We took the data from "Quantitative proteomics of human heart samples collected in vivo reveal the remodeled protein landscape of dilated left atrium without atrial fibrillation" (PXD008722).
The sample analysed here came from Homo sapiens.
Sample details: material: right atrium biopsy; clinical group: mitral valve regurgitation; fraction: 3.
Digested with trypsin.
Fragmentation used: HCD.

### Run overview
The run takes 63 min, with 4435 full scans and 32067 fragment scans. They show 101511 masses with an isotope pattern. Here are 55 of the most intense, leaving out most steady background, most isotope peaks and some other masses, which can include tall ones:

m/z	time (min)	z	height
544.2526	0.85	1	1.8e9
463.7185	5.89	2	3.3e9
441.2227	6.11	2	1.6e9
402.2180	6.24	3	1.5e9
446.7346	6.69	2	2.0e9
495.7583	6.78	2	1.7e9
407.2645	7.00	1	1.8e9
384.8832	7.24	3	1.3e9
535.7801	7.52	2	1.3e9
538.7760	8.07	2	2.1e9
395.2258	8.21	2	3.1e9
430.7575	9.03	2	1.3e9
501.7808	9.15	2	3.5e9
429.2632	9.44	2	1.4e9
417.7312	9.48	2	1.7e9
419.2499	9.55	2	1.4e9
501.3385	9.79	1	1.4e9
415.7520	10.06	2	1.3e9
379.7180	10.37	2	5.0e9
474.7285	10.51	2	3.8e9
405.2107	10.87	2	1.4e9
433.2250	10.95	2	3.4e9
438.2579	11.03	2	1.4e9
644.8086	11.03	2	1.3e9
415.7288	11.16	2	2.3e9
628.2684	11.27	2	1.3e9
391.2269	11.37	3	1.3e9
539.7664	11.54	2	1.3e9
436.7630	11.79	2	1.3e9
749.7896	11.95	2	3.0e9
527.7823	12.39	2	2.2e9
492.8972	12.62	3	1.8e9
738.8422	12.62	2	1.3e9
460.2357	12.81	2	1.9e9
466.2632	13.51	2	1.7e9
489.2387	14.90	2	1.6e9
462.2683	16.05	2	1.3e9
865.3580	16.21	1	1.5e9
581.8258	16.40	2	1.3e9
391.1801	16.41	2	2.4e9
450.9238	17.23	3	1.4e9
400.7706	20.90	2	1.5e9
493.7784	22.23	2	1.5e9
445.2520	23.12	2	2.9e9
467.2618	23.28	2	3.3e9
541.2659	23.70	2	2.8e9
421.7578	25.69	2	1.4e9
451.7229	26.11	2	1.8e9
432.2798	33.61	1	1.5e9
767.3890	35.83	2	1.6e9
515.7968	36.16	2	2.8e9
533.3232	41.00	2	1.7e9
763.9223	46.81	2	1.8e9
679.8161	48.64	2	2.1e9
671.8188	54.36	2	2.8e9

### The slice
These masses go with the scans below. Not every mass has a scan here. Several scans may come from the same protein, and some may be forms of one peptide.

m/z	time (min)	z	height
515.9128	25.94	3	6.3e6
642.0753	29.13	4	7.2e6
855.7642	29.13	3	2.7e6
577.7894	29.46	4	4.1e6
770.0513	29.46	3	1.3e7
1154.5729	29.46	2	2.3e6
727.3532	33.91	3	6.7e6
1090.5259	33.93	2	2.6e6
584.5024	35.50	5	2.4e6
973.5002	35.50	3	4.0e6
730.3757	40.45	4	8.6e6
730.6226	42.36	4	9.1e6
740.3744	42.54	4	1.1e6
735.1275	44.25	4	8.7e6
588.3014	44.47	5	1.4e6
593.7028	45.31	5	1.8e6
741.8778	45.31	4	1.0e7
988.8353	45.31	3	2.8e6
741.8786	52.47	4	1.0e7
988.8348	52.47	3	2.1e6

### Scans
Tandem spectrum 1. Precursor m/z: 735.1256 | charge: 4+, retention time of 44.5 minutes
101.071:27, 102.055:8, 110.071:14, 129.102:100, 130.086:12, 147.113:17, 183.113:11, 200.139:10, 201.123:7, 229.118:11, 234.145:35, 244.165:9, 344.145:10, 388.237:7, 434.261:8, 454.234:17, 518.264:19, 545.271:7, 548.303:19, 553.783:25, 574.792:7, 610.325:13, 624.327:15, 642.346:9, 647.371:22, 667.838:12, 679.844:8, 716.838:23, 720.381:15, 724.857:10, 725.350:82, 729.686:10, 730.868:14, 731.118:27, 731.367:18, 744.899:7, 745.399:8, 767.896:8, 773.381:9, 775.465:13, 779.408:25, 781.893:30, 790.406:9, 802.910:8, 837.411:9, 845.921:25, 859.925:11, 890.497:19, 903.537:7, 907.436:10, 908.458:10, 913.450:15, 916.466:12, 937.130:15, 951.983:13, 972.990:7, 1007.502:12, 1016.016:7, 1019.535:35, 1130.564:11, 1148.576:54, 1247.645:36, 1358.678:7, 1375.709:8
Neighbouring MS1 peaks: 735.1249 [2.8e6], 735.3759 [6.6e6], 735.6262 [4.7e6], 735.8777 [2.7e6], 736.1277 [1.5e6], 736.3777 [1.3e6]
Assignment: KALQ[+0.9840]EAHQQALDDLQVEEDKVNSLSK 90%
Fragment assignments: 101.071: imm. Q, 102.055: imm. E, 110.071: imm. H, 129.102: y1-H2O, 130.086: y1-NH3, 147.113: y1, 183.113: b2-NH3, 200.139: b2, 201.123: SL internal, 229.118: LD internal, 234.145: y2, 344.145: LDD internal, 388.237: y7 2+, 434.261: y4, 454.234: b8 2+, 518.264: b9 2+, 545.271: b10-NH3 2+, 548.303: y5, 553.783: b10 2+, 574.792: y10 2+, 610.325: b11 2+, 624.327: y11 2+, 642.346: b6, 647.371: y6, 667.838: b12 2+, 679.844: y12-NH3 2+, 716.838: b13-NH3 2+, 725.350: b13 2+, 730.868: parent-NH3 4+, 731.118: parent-NH3 4+ M+1, 731.367: parent-NH3 4+ M+2, 744.899: y13 2+, 745.399: y13 2+ M+1, 773.381: b14-NH3 2+, 775.465: y7, 779.408: b7, 781.893: b14 2+, 837.411: b15-NH3 2+, 845.921: b15 2+, 859.925: y15 2+, 890.497: y8, 913.450: y24 3+, 916.466: y16 2+, 937.130: y25 3+, 951.983: y17 2+, 1007.502: y18-NH3 2+, 1016.016: y18 2+, 1019.535: y9, 1130.564: y10-H2O, 1148.576: y10, 1247.645: y11, 1358.678: y12-NH3, 1375.709: y12

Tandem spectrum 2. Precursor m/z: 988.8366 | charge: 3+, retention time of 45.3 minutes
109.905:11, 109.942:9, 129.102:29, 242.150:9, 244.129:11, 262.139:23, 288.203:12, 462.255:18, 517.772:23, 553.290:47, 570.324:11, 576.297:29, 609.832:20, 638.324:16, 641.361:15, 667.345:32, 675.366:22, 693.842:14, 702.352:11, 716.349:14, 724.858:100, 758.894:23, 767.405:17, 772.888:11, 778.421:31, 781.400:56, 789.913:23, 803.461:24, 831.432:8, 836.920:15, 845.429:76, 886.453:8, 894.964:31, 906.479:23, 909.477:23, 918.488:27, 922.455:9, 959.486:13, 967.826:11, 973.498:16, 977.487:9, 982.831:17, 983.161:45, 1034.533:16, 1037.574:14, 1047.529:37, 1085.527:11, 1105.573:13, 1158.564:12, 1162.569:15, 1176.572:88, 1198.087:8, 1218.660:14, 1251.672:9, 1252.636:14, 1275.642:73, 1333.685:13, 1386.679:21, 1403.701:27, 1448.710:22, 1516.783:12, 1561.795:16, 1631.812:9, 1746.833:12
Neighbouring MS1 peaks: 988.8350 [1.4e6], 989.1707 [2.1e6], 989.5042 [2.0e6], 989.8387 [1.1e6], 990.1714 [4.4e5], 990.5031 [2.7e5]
Assignment: KALQEAHQQALDDLQVEEDKVNSLS[+27.9949]K 90%
Fragment assignments: 129.102: y1-H2O, 242.150: LQ internal, 244.129: y2-H2O, 262.139: y2, 462.255: y4, 517.772: b9 2+, 553.290: b10 2+, 570.324: b5, 576.297: y5, 609.832: b11 2+, 638.324: y11 2+, 641.361: b6, 667.345: b12 2+, 675.366: y6, 693.842: y12-NH3 2+, 702.352: y12 2+, 716.349: b13-NH3 2+, 724.858: b13 2+, 758.894: y13 2+, 772.888: b14-NH3 2+, 778.421: b7, 781.400: b14 2+, 803.461: y7, 836.920: b15-NH3 2+, 845.429: b15 2+, 886.453: b16-NH3 2+, 894.964: b16 2+, 906.479: b8, 918.488: y8, 922.455: y24 3+, 959.486: b17 2+, 982.831: parent-H2O 3+, 983.161: parent-NH3 3+, 1034.533: b9, 1047.529: y9, 1085.527: y19-NH3 2+, 1105.573: b10, 1158.564: y10-H2O, 1162.569: y20 2+, 1176.572: y10, 1198.087: y21 2+, 1218.660: b11, 1275.642: y11, 1333.685: b12, 1386.679: y12-NH3, 1403.701: y12, 1448.710: b13, 1516.783: y13, 1561.795: b14, 1631.812: y14, 1746.833: y15

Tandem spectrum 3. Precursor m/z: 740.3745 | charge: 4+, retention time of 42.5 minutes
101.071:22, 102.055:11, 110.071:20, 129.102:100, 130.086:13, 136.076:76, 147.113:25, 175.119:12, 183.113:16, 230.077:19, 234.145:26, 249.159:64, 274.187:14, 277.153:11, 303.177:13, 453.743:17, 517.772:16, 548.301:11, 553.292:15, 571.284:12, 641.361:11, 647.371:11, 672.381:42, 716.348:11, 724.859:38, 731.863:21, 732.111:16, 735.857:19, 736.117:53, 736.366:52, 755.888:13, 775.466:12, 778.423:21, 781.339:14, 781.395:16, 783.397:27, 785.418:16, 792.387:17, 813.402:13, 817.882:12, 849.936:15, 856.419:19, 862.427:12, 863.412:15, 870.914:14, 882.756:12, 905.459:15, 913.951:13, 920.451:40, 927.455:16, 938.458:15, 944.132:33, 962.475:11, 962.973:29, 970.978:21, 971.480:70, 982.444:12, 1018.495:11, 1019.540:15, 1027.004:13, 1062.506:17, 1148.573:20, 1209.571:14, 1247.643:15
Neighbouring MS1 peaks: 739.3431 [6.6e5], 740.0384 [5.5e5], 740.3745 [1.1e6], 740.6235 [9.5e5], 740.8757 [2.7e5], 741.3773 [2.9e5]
Assignment: none found

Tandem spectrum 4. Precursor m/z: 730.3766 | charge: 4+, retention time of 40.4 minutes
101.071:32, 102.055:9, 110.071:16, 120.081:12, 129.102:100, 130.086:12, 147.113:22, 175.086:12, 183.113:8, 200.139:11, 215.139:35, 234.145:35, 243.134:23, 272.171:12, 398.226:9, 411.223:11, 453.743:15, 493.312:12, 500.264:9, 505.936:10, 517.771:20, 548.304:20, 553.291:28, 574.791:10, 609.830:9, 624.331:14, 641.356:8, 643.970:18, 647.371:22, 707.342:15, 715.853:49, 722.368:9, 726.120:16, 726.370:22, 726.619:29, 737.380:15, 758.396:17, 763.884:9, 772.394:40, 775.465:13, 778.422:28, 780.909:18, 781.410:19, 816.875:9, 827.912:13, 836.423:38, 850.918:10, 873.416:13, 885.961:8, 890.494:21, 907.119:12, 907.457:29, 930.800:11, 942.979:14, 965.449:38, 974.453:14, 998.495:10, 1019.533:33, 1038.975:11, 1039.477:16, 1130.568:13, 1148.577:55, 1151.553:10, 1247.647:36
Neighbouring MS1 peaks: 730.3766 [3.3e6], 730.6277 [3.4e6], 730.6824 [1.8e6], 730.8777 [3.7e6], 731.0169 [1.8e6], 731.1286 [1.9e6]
Assignment: KALQEAHQQALD[-18.0106]DLQVEEDKVNSLSK 45% or KALQEAHQQALDD[-18.0106]LQVEEDKVNSLSK 45%
Fragment assignments, assuming the first: 101.071: imm. Q, 102.055: imm. E, 110.071: imm. H, 129.102: y1-H2O, 130.086: y1-NH3, 147.113: y1, 183.113: b2-NH3, 200.139: b2, 234.145: y2, 453.743: b8 2+, 517.771: b9 2+, 548.304: y5, 553.291: b10 2+, 574.791: y10 2+, 609.830: b11 2+, 624.331: y11 2+, 641.356: b6, 647.371: y6, 707.342: b13-NH3 2+, 715.853: b13 2+, 726.120: parent-NH3 4+, 726.370: parent-NH3 4+ M+1, 726.619: parent-NH3 4+ M+2, 763.884: b14-NH3 2+, 772.394: b14 2+, 775.465: y7, 778.422: b7, 827.912: b15-NH3 2+, 836.423: b15 2+, 850.918: y15 2+, 885.961: b16 2+, 890.494: y8, 907.119: y24 3+, 907.457: y16 2+, 930.800: y25 3+, 942.979: y17 2+, 998.495: y18-NH3 2+, 1019.533: y9, 1130.568: y10-H2O, 1148.577: y10, 1247.647: y11

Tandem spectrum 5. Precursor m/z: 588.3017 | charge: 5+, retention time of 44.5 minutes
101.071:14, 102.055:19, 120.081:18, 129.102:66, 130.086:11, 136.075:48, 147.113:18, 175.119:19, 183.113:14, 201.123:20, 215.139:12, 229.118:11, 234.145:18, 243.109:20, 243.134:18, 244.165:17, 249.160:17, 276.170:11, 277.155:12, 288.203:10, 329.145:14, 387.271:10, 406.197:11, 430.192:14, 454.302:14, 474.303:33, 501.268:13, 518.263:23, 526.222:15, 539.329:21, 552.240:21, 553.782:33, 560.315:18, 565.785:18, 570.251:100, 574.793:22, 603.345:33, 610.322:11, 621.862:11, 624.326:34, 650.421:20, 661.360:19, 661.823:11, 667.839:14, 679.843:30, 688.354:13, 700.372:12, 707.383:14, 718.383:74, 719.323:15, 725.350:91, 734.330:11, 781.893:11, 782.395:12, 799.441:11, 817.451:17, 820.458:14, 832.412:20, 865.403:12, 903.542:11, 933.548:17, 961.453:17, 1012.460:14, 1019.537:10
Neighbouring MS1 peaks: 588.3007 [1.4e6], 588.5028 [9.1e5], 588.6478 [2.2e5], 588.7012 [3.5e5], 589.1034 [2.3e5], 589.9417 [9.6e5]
Assignment: KALQ[+0.9840]EAHQQALDDLQVEEDKVNSLSK 30% or KALQEAHQ[+0.9840]QALDDLQVEEDKVNSLSK 25% or KALQEAHQQ[+0.9840]ALDDLQVEEDKVNSLSK 25%
Fragment assignments, assuming the first: 101.071: imm. Q, 102.055: imm. E, 129.102: y1-H2O, 130.086: y1-NH3, 147.113: y1, 183.113: b2-NH3, 234.145: y2, 277.155: b5-H2O 2+, 501.268: y9-H2O 2+, 518.263: b9 2+, 553.782: b10 2+, 565.785: y10-H2O 2+, 574.793: y10 2+, 610.322: b11 2+, 624.326: y11 2+, 667.839: b12 2+, 679.843: y12-NH3 2+, 688.354: y12 2+, 725.350: b13 2+, 781.893: b14 2+, 782.395: b14 2+ M+1, 1019.537: y9

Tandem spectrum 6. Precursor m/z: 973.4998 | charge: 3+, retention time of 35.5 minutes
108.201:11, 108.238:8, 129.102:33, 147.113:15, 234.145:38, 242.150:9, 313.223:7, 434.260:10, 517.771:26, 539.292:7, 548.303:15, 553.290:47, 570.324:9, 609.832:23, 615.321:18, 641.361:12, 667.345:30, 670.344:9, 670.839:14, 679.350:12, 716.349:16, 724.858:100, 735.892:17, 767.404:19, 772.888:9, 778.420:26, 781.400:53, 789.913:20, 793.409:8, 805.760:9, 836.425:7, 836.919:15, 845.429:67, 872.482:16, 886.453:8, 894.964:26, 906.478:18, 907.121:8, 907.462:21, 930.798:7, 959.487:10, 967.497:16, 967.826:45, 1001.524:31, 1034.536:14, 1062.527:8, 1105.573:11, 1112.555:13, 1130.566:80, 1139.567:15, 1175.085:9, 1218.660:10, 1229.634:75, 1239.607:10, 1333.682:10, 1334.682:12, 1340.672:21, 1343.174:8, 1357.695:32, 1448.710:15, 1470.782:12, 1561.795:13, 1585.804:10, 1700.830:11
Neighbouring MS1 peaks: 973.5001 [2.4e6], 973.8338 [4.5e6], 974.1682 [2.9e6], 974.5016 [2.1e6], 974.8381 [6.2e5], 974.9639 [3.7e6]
Against scan 1, this peptide measures about 19.00 Da lighter. The peaks in common include that scan's y1, y2, y4 and y5. Shifted by that mass, divided by the ion's charge: scan 1's y24 3+ to 907.121, y25 3+ to 930.798.
Assignment: KALQEAHQQALDDLQVEED[-18.0106]KVNSLSK 85%
Fragment assignments: 129.102: y1-H2O, 147.113: y1, 234.145: y2, 242.150: LQ internal, 313.223: b3, 434.260: y4, 517.771: b9 2+, 548.303: y5, 553.290: b10 2+, 570.324: b5, 609.832: b11 2+, 615.321: y11 2+, 641.361: b6, 667.345: b12 2+, 670.344: y12-H2O 2+, 670.839: y12-NH3 2+, 679.350: y12 2+, 716.349: b13-NH3 2+, 724.858: b13 2+, 735.892: y13 2+, 772.888: b14-NH3 2+, 778.420: b7, 781.400: b14 2+, 793.409: y14 2+, 836.425: b15-H2O 2+, 836.919: b15-NH3 2+, 845.429: b15 2+, 872.482: y8, 886.453: b16-NH3 2+, 894.964: b16 2+, 906.478: b8, 907.121: y24 3+, 907.462: y16 2+, 930.798: y25 3+, 959.487: b17 2+, 967.497: parent-H2O 3+, 967.826: parent-NH3 3+, 1001.524: y9, 1034.536: b9, 1062.527: y19-NH3 2+, 1105.573: b10, 1112.555: y10-H2O, 1130.566: y10, 1139.567: y20 2+, 1175.085: y21 2+, 1218.660: b11, 1229.634: y11, 1239.607: y22 2+, 1333.682: b12, 1334.682: b12 M+1, 1340.672: y12-NH3, 1343.174: b24 2+, 1357.695: y12, 1448.710: b13, 1470.782: y13, 1561.795: b14, 1585.804: y14, 1700.830: y15

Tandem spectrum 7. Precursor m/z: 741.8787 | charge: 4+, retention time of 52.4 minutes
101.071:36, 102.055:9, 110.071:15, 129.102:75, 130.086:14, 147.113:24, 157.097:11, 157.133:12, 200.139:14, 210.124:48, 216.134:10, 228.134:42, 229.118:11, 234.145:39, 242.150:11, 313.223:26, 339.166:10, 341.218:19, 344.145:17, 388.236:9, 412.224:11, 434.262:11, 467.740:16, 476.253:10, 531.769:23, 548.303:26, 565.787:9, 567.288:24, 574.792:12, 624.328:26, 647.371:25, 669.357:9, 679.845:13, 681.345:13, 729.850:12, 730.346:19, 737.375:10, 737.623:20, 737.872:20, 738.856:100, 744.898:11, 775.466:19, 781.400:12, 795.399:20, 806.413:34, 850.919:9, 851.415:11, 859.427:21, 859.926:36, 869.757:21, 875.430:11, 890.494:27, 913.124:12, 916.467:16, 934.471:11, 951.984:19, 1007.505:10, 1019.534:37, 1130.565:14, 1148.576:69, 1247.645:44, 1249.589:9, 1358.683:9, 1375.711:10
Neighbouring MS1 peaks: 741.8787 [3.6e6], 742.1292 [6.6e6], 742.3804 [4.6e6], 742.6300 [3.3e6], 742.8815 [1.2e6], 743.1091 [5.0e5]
Compared with scan 1, the neutral mass is about 27.01 Da heavier. Shared peaks include scan 1's y10 2+, y11, y11 2+, y12, y13 2+, y15 2+, y16 2+ and y17 2+. Moved by the same mass, divided by the ion's charge: that scan's b6 to 669.357, b7 to 806.413, b8 2+ to 467.740, b9 2+ to 531.769, b10 2+ to 567.288.
Assignment: [+27.9949]-KALQEAHQQALDDLQVEEDKVNSLSK 90%
Fragment assignments: 101.071: imm. Q, 102.055: imm. E, 110.071: imm. H, 129.102: a1, 130.086: y1-NH3, 147.113: y1, 157.097: b1, 200.139: a2, 210.124: b2-H2O, 216.134: y2-H2O, 228.134: b2, 229.118: LD internal, 234.145: y2, 242.150: LQ internal, 313.223: a3, 341.218: b3, 344.145: LDD internal, 388.236: y7 2+, 434.262: y4, 467.740: b8 2+, 531.769: b9 2+, 548.303: y5, 565.787: y10-H2O 2+, 567.288: b10 2+, 574.792: y10 2+, 624.328: y11 2+, 647.371: y6, 669.357: b6, 679.845: y12-NH3 2+, 681.345: b12 2+, 729.850: b13-H2O 2+, 730.346: b13-NH3 2+, 737.375: parent-H2O 4+, 737.623: parent-NH3 4+, 737.872: parent-NH3 4+ M+1, 738.856: b13 2+, 744.898: y13 2+, 775.466: y7, 795.399: b14 2+, 806.413: b7, 850.919: b15-NH3 2+, 851.415: y15-NH3 2+, 859.427: b15 2+, 859.926: y15 2+, 875.430: y23 3+, 890.494: y8, 913.124: y24 3+, 916.467: y16 2+, 934.471: b8, 951.984: y17 2+, 1007.505: y18-NH3 2+, 1019.534: y9, 1130.565: y10-H2O, 1148.576: y10, 1247.645: y11, 1358.683: y12-NH3, 1375.711: y12

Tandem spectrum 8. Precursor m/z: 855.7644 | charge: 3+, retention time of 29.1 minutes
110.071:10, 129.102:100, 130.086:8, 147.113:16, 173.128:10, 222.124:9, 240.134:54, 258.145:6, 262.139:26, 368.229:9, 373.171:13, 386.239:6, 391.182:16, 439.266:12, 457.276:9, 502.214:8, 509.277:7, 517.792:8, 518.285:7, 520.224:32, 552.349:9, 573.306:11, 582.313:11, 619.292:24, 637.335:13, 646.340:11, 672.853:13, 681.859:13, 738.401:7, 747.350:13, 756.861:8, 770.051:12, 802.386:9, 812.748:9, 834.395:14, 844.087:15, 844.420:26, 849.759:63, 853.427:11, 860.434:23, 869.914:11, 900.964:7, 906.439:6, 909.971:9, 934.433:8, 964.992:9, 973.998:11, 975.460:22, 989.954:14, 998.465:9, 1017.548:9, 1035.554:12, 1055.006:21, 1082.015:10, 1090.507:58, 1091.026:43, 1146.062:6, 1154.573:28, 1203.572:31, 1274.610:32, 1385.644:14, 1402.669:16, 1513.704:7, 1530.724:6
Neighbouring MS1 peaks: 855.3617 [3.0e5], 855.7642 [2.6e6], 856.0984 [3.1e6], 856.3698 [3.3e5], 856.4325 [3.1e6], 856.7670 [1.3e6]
Assignment: EKKALQEAHQQALDDLQVEEDK 99%
Fragment assignments: 110.071: imm. H, 129.102: y1-H2O, 130.086: y1-NH3, 147.113: y1, 240.134: b2-H2O, 258.145: b2, 262.139: y2, 368.229: b3-H2O, 373.171: y3-H2O, 386.239: b3, 391.182: y3, 439.266: b4-H2O, 457.276: b4, 502.214: y4-H2O, 509.277: b9-H2O 2+, 518.285: b9 2+, 520.224: y4, 552.349: b5-H2O, 573.306: b10-H2O 2+, 582.313: b10 2+, 619.292: y5, 637.335: b11-H2O 2+, 646.340: b11 2+, 672.853: b12-H2O 2+, 681.859: b12 2+, 738.401: b13 2+, 747.350: y6, 756.861: y13-H2O 2+, 770.051: y20 3+, 812.748: y21 3+, 834.395: y14 2+, 844.420: b15-H2O 2+, 849.759: parent-H2O 3+, 853.427: b15 2+, 860.434: y7, 869.914: y15 2+, 900.964: b16-H2O 2+, 909.971: b16 2+, 934.433: y16 2+, 964.992: b17-H2O 2+, 973.998: b17 2+, 975.460: y8, 989.954: y17-NH3 2+, 998.465: y17 2+, 1017.548: b9-H2O, 1035.554: b9, 1055.006: y18 2+, 1082.015: y19-NH3 2+, 1146.062: y20-NH3 2+, 1154.573: y20 2+, 1203.572: y10, 1274.610: y11, 1385.644: y12-NH3, 1402.669: y12, 1513.704: y13-NH3, 1530.724: y13

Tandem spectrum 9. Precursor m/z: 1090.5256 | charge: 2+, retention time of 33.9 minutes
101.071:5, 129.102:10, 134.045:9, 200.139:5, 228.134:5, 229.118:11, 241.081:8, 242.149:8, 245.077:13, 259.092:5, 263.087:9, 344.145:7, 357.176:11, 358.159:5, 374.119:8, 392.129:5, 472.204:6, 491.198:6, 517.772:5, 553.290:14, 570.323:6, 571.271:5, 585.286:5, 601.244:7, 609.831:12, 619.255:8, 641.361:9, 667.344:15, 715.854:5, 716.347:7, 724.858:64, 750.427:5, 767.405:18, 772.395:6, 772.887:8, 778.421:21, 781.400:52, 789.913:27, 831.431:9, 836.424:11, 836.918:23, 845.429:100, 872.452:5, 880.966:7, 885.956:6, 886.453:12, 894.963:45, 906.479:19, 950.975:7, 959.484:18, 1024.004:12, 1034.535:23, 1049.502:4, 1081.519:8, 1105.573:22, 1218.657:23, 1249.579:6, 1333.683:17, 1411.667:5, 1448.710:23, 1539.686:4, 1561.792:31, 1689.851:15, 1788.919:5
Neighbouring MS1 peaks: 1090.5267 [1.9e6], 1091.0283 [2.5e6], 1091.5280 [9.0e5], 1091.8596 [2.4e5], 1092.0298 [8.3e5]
Relative to scan 6, this peptide measures about 738.44 Da lighter. The peaks in common include that scan's b12 2+, b13, b13 2+, b14, b14 2+, b15 2+, b16 2+ and b17 2+. Moved by the same mass: scan 6's y8 to 134.045 (y1 here), y9 to 263.087 (y2 here), y10 to 392.129 (y3 here), y11 to 491.198 (y4 here), y12 to 619.255 (y5 here).
Assignment: KALQEAHQQALDDLQVEED 99%
Fragment assignments: 101.071: imm. Q, 134.045: y1, 200.139: b2, 228.134: QV internal, 229.118: LD internal, 241.081: EE-H2O internal, 242.149: LQ internal, 245.077: y2-H2O, 259.092: EE internal, 263.087: y2, 344.145: LDD internal, 357.176: DLQ internal, 358.159: VEE internal, 374.119: y3-H2O, 392.129: y3, 472.204: DDLQ internal, 491.198: y4, 517.772: b9 2+, 553.290: b10 2+, 570.323: b5, 601.244: y5-H2O, 609.831: b11 2+, 619.255: y5, 641.361: b6, 667.344: b12 2+, 715.854: b13-H2O 2+, 716.347: b13-NH3 2+, 724.858: b13 2+, 750.427: a7, 772.395: b14-H2O 2+, 772.887: b14-NH3 2+, 778.421: b7, 781.400: b14 2+, 836.424: b15-H2O 2+, 836.918: b15-NH3 2+, 845.429: b15 2+, 885.956: b16-H2O 2+, 886.453: b16-NH3 2+, 894.963: b16 2+, 906.479: b8, 950.975: b17-NH3 2+, 959.484: b17 2+, 1024.004: b18 2+, 1034.535: b9, 1081.519: parent-H2O 2+, 1105.573: b10, 1218.657: b11, 1333.683: b12, 1448.710: b13, 1539.686: y13, 1561.792: b14, 1689.851: b15, 1788.919: b16

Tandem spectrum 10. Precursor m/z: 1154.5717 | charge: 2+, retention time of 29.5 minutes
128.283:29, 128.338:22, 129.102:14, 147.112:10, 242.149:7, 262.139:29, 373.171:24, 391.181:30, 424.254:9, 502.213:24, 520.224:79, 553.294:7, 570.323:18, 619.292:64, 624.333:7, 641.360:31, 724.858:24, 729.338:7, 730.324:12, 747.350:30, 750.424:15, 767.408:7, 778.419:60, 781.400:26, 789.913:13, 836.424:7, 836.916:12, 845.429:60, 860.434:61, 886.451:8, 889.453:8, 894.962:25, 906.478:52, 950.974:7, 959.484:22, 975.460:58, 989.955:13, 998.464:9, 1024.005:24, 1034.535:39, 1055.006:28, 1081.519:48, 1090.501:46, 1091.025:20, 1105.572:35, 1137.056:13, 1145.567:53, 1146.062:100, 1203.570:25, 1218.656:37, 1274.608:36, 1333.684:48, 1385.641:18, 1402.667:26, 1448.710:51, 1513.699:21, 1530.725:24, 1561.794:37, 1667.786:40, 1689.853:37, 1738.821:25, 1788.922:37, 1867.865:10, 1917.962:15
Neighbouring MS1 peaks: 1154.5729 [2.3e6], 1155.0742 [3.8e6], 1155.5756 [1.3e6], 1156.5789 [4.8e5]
Against scan 9, the neutral mass is about 128.09 Da heavier. Shared peaks include scan 9's b14, b14 2+, b15, b15 2+, b16, b16 2+, b17 2+ and b18 2+. Moved by the same mass: scan 9's y1 to 262.139 (y2 here), y2 to 391.181 (y3 here), y3 to 520.224 (y4 here), y4 to 619.292 (y5 here), y5 to 747.350 (y6 here).
Assignment: KALQEAHQQALDDLQVEEDK 99%
Fragment assignments: 129.102: y1-H2O, 147.112: y1, 242.149: LQ internal, 262.139: y2, 373.171: y3-H2O, 391.181: y3, 424.254: b4-NH3, 502.213: y4-H2O, 520.224: y4, 553.294: b10 2+, 570.323: b5, 619.292: y5, 624.333: b6-NH3, 641.360: b6, 724.858: b13 2+, 729.338: y6-H2O, 730.324: y6-NH3, 747.350: y6, 750.424: a7, 778.419: b7, 781.400: b14 2+, 836.424: b15-H2O 2+, 836.916: b15-NH3 2+, 845.429: b15 2+, 860.434: y7, 886.451: b16-NH3 2+, 889.453: b8-NH3, 894.962: b16 2+, 906.478: b8, 950.974: b17-NH3 2+, 959.484: b17 2+, 975.460: y8, 989.955: y17-NH3 2+, 998.464: y17 2+, 1024.005: b18 2+, 1034.535: b9, 1055.006: y18 2+, 1081.519: b19 2+, 1105.572: b10, 1145.567: parent-H2O 2+, 1146.062: parent-NH3 2+, 1203.570: y10, 1218.656: b11, 1274.608: y11, 1333.684: b12, 1385.641: y12-NH3, 1402.667: y12, 1448.710: b13, 1513.699: y13-NH3, 1530.725: y13, 1561.794: b14, 1667.786: y14, 1689.853: b15, 1738.821: y15, 1788.922: b16, 1867.865: y16, 1917.962: b17

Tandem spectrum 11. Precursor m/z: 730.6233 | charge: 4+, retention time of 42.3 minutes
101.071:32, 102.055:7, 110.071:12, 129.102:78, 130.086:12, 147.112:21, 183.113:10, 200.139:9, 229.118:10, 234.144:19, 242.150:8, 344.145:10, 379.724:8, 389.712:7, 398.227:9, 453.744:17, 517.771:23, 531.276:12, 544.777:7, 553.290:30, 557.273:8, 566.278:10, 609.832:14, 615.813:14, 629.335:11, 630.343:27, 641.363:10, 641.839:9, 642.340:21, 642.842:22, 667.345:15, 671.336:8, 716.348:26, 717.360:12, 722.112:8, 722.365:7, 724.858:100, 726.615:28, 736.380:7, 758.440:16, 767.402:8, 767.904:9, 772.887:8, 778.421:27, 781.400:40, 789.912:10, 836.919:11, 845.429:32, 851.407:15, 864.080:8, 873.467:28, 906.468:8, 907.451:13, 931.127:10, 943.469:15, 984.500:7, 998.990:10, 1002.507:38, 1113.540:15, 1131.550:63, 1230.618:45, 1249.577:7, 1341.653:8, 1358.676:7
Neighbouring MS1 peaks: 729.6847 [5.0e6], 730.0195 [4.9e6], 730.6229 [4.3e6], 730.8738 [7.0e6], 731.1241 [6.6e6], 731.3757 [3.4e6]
Against scan 6, the neutral mass is about 0.99 Da heavier. Shared peaks include scan 6's b10 2+, b11 2+, b12 2+, b13 2+, b14 2+, b15 2+, y1 and y2. Moved by the same mass, divided by the ion's charge: scan 6's y8 to 873.467, y9 to 1002.507, y10 to 1131.550, y11 to 1230.618, y11 2+ to 615.813.
Assignment: KALQEAHQQALDDLQVEEDKVN[-17.0265]SLSK 70%
Fragment assignments: 101.071: imm. Q, 102.055: imm. E, 110.071: imm. H, 129.102: y1-H2O, 130.086: y1-NH3, 147.112: y1, 183.113: b2-NH3, 200.139: b2, 229.118: LD internal, 234.144: y2, 242.150: LQ internal, 344.145: LDD internal, 379.724: y7 2+, 389.712: b7 2+, 453.744: b8 2+, 517.771: b9 2+, 531.276: y5, 544.777: b10-NH3 2+, 553.290: b10 2+, 557.273: y10-H2O 2+, 566.278: y10 2+, 609.832: b11 2+, 615.813: y11 2+, 630.343: y6, 641.363: b6, 667.345: b12 2+, 716.348: b13-NH3 2+, 724.858: b13 2+, 736.380: y13 2+, 758.440: y7, 772.887: b14-NH3 2+, 778.421: b7, 781.400: b14 2+, 836.919: b15-NH3 2+, 845.429: b15 2+, 851.407: y15 2+, 873.467: y8, 907.451: y24 3+, 931.127: y25 3+, 943.469: y17 2+, 984.500: y9-H2O, 998.990: y18-NH3 2+, 1002.507: y9, 1113.540: y10-H2O, 1131.550: y10, 1230.618: y11, 1341.653: y12-NH3, 1358.676: y12

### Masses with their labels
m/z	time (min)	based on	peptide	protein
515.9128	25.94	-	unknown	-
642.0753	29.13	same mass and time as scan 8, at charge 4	EKKALQEAHQQALDDLQVEEDK	MYH6
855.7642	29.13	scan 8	EKKALQEAHQQALDDLQVEEDK	MYH6
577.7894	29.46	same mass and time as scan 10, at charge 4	KALQEAHQQALDDLQVEEDK	MYH6
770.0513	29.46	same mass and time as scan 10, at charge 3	KALQEAHQQALDDLQVEEDK	MYH6
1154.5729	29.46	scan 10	KALQEAHQQALDDLQVEEDK	MYH6
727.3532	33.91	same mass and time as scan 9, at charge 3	KALQEAHQQALDDLQVEED	MYH6
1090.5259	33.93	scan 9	KALQEAHQQALDDLQVEED	MYH6
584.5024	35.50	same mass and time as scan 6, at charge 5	KALQEAHQQALDDLQVEED[-18.0106]KVNSLSK	MYH6
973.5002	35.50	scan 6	KALQEAHQQALDDLQVEED[-18.0106]KVNSLSK	MYH6
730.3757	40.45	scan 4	KALQEAHQQALD[-18.0106]DLQVEEDKVNSLSK (site uncertain)	MYH6
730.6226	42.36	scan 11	KALQEAHQQALDDLQVEEDKVN[-17.0265]SLSK (uncertain)	MYH6, if the peptide is right
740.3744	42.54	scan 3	unknown	-
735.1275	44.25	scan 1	KALQ[+0.9840]EAHQQALDDLQVEEDKVNSLSK	MYH6
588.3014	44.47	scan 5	KALQ[+0.9840]EAHQQALDDLQVEEDKVNSLSK (site uncertain)	MYH6
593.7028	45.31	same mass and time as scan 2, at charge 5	KALQEAHQQALDDLQVEEDKVNSLS[+27.9949]K	MYH6
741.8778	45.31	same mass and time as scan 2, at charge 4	KALQEAHQQALDDLQVEEDKVNSLS[+27.9949]K	MYH6
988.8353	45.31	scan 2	KALQEAHQQALDDLQVEEDKVNSLS[+27.9949]K	MYH6
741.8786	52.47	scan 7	[+27.9949]-KALQEAHQQALDDLQVEEDKVNSLSK	MYH6
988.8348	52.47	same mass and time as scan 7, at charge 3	[+27.9949]-KALQEAHQQALDDLQVEEDKVNSLSK	MYH6

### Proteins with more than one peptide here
- Scans 1, 2, 4, 5, 6, 7, 8, 9 and 10: 4 peptides of Myosin-6 (MYH6, P13533). These scans cover residues 997-1024 of its 1939 residues. Scan 11 may belong here too.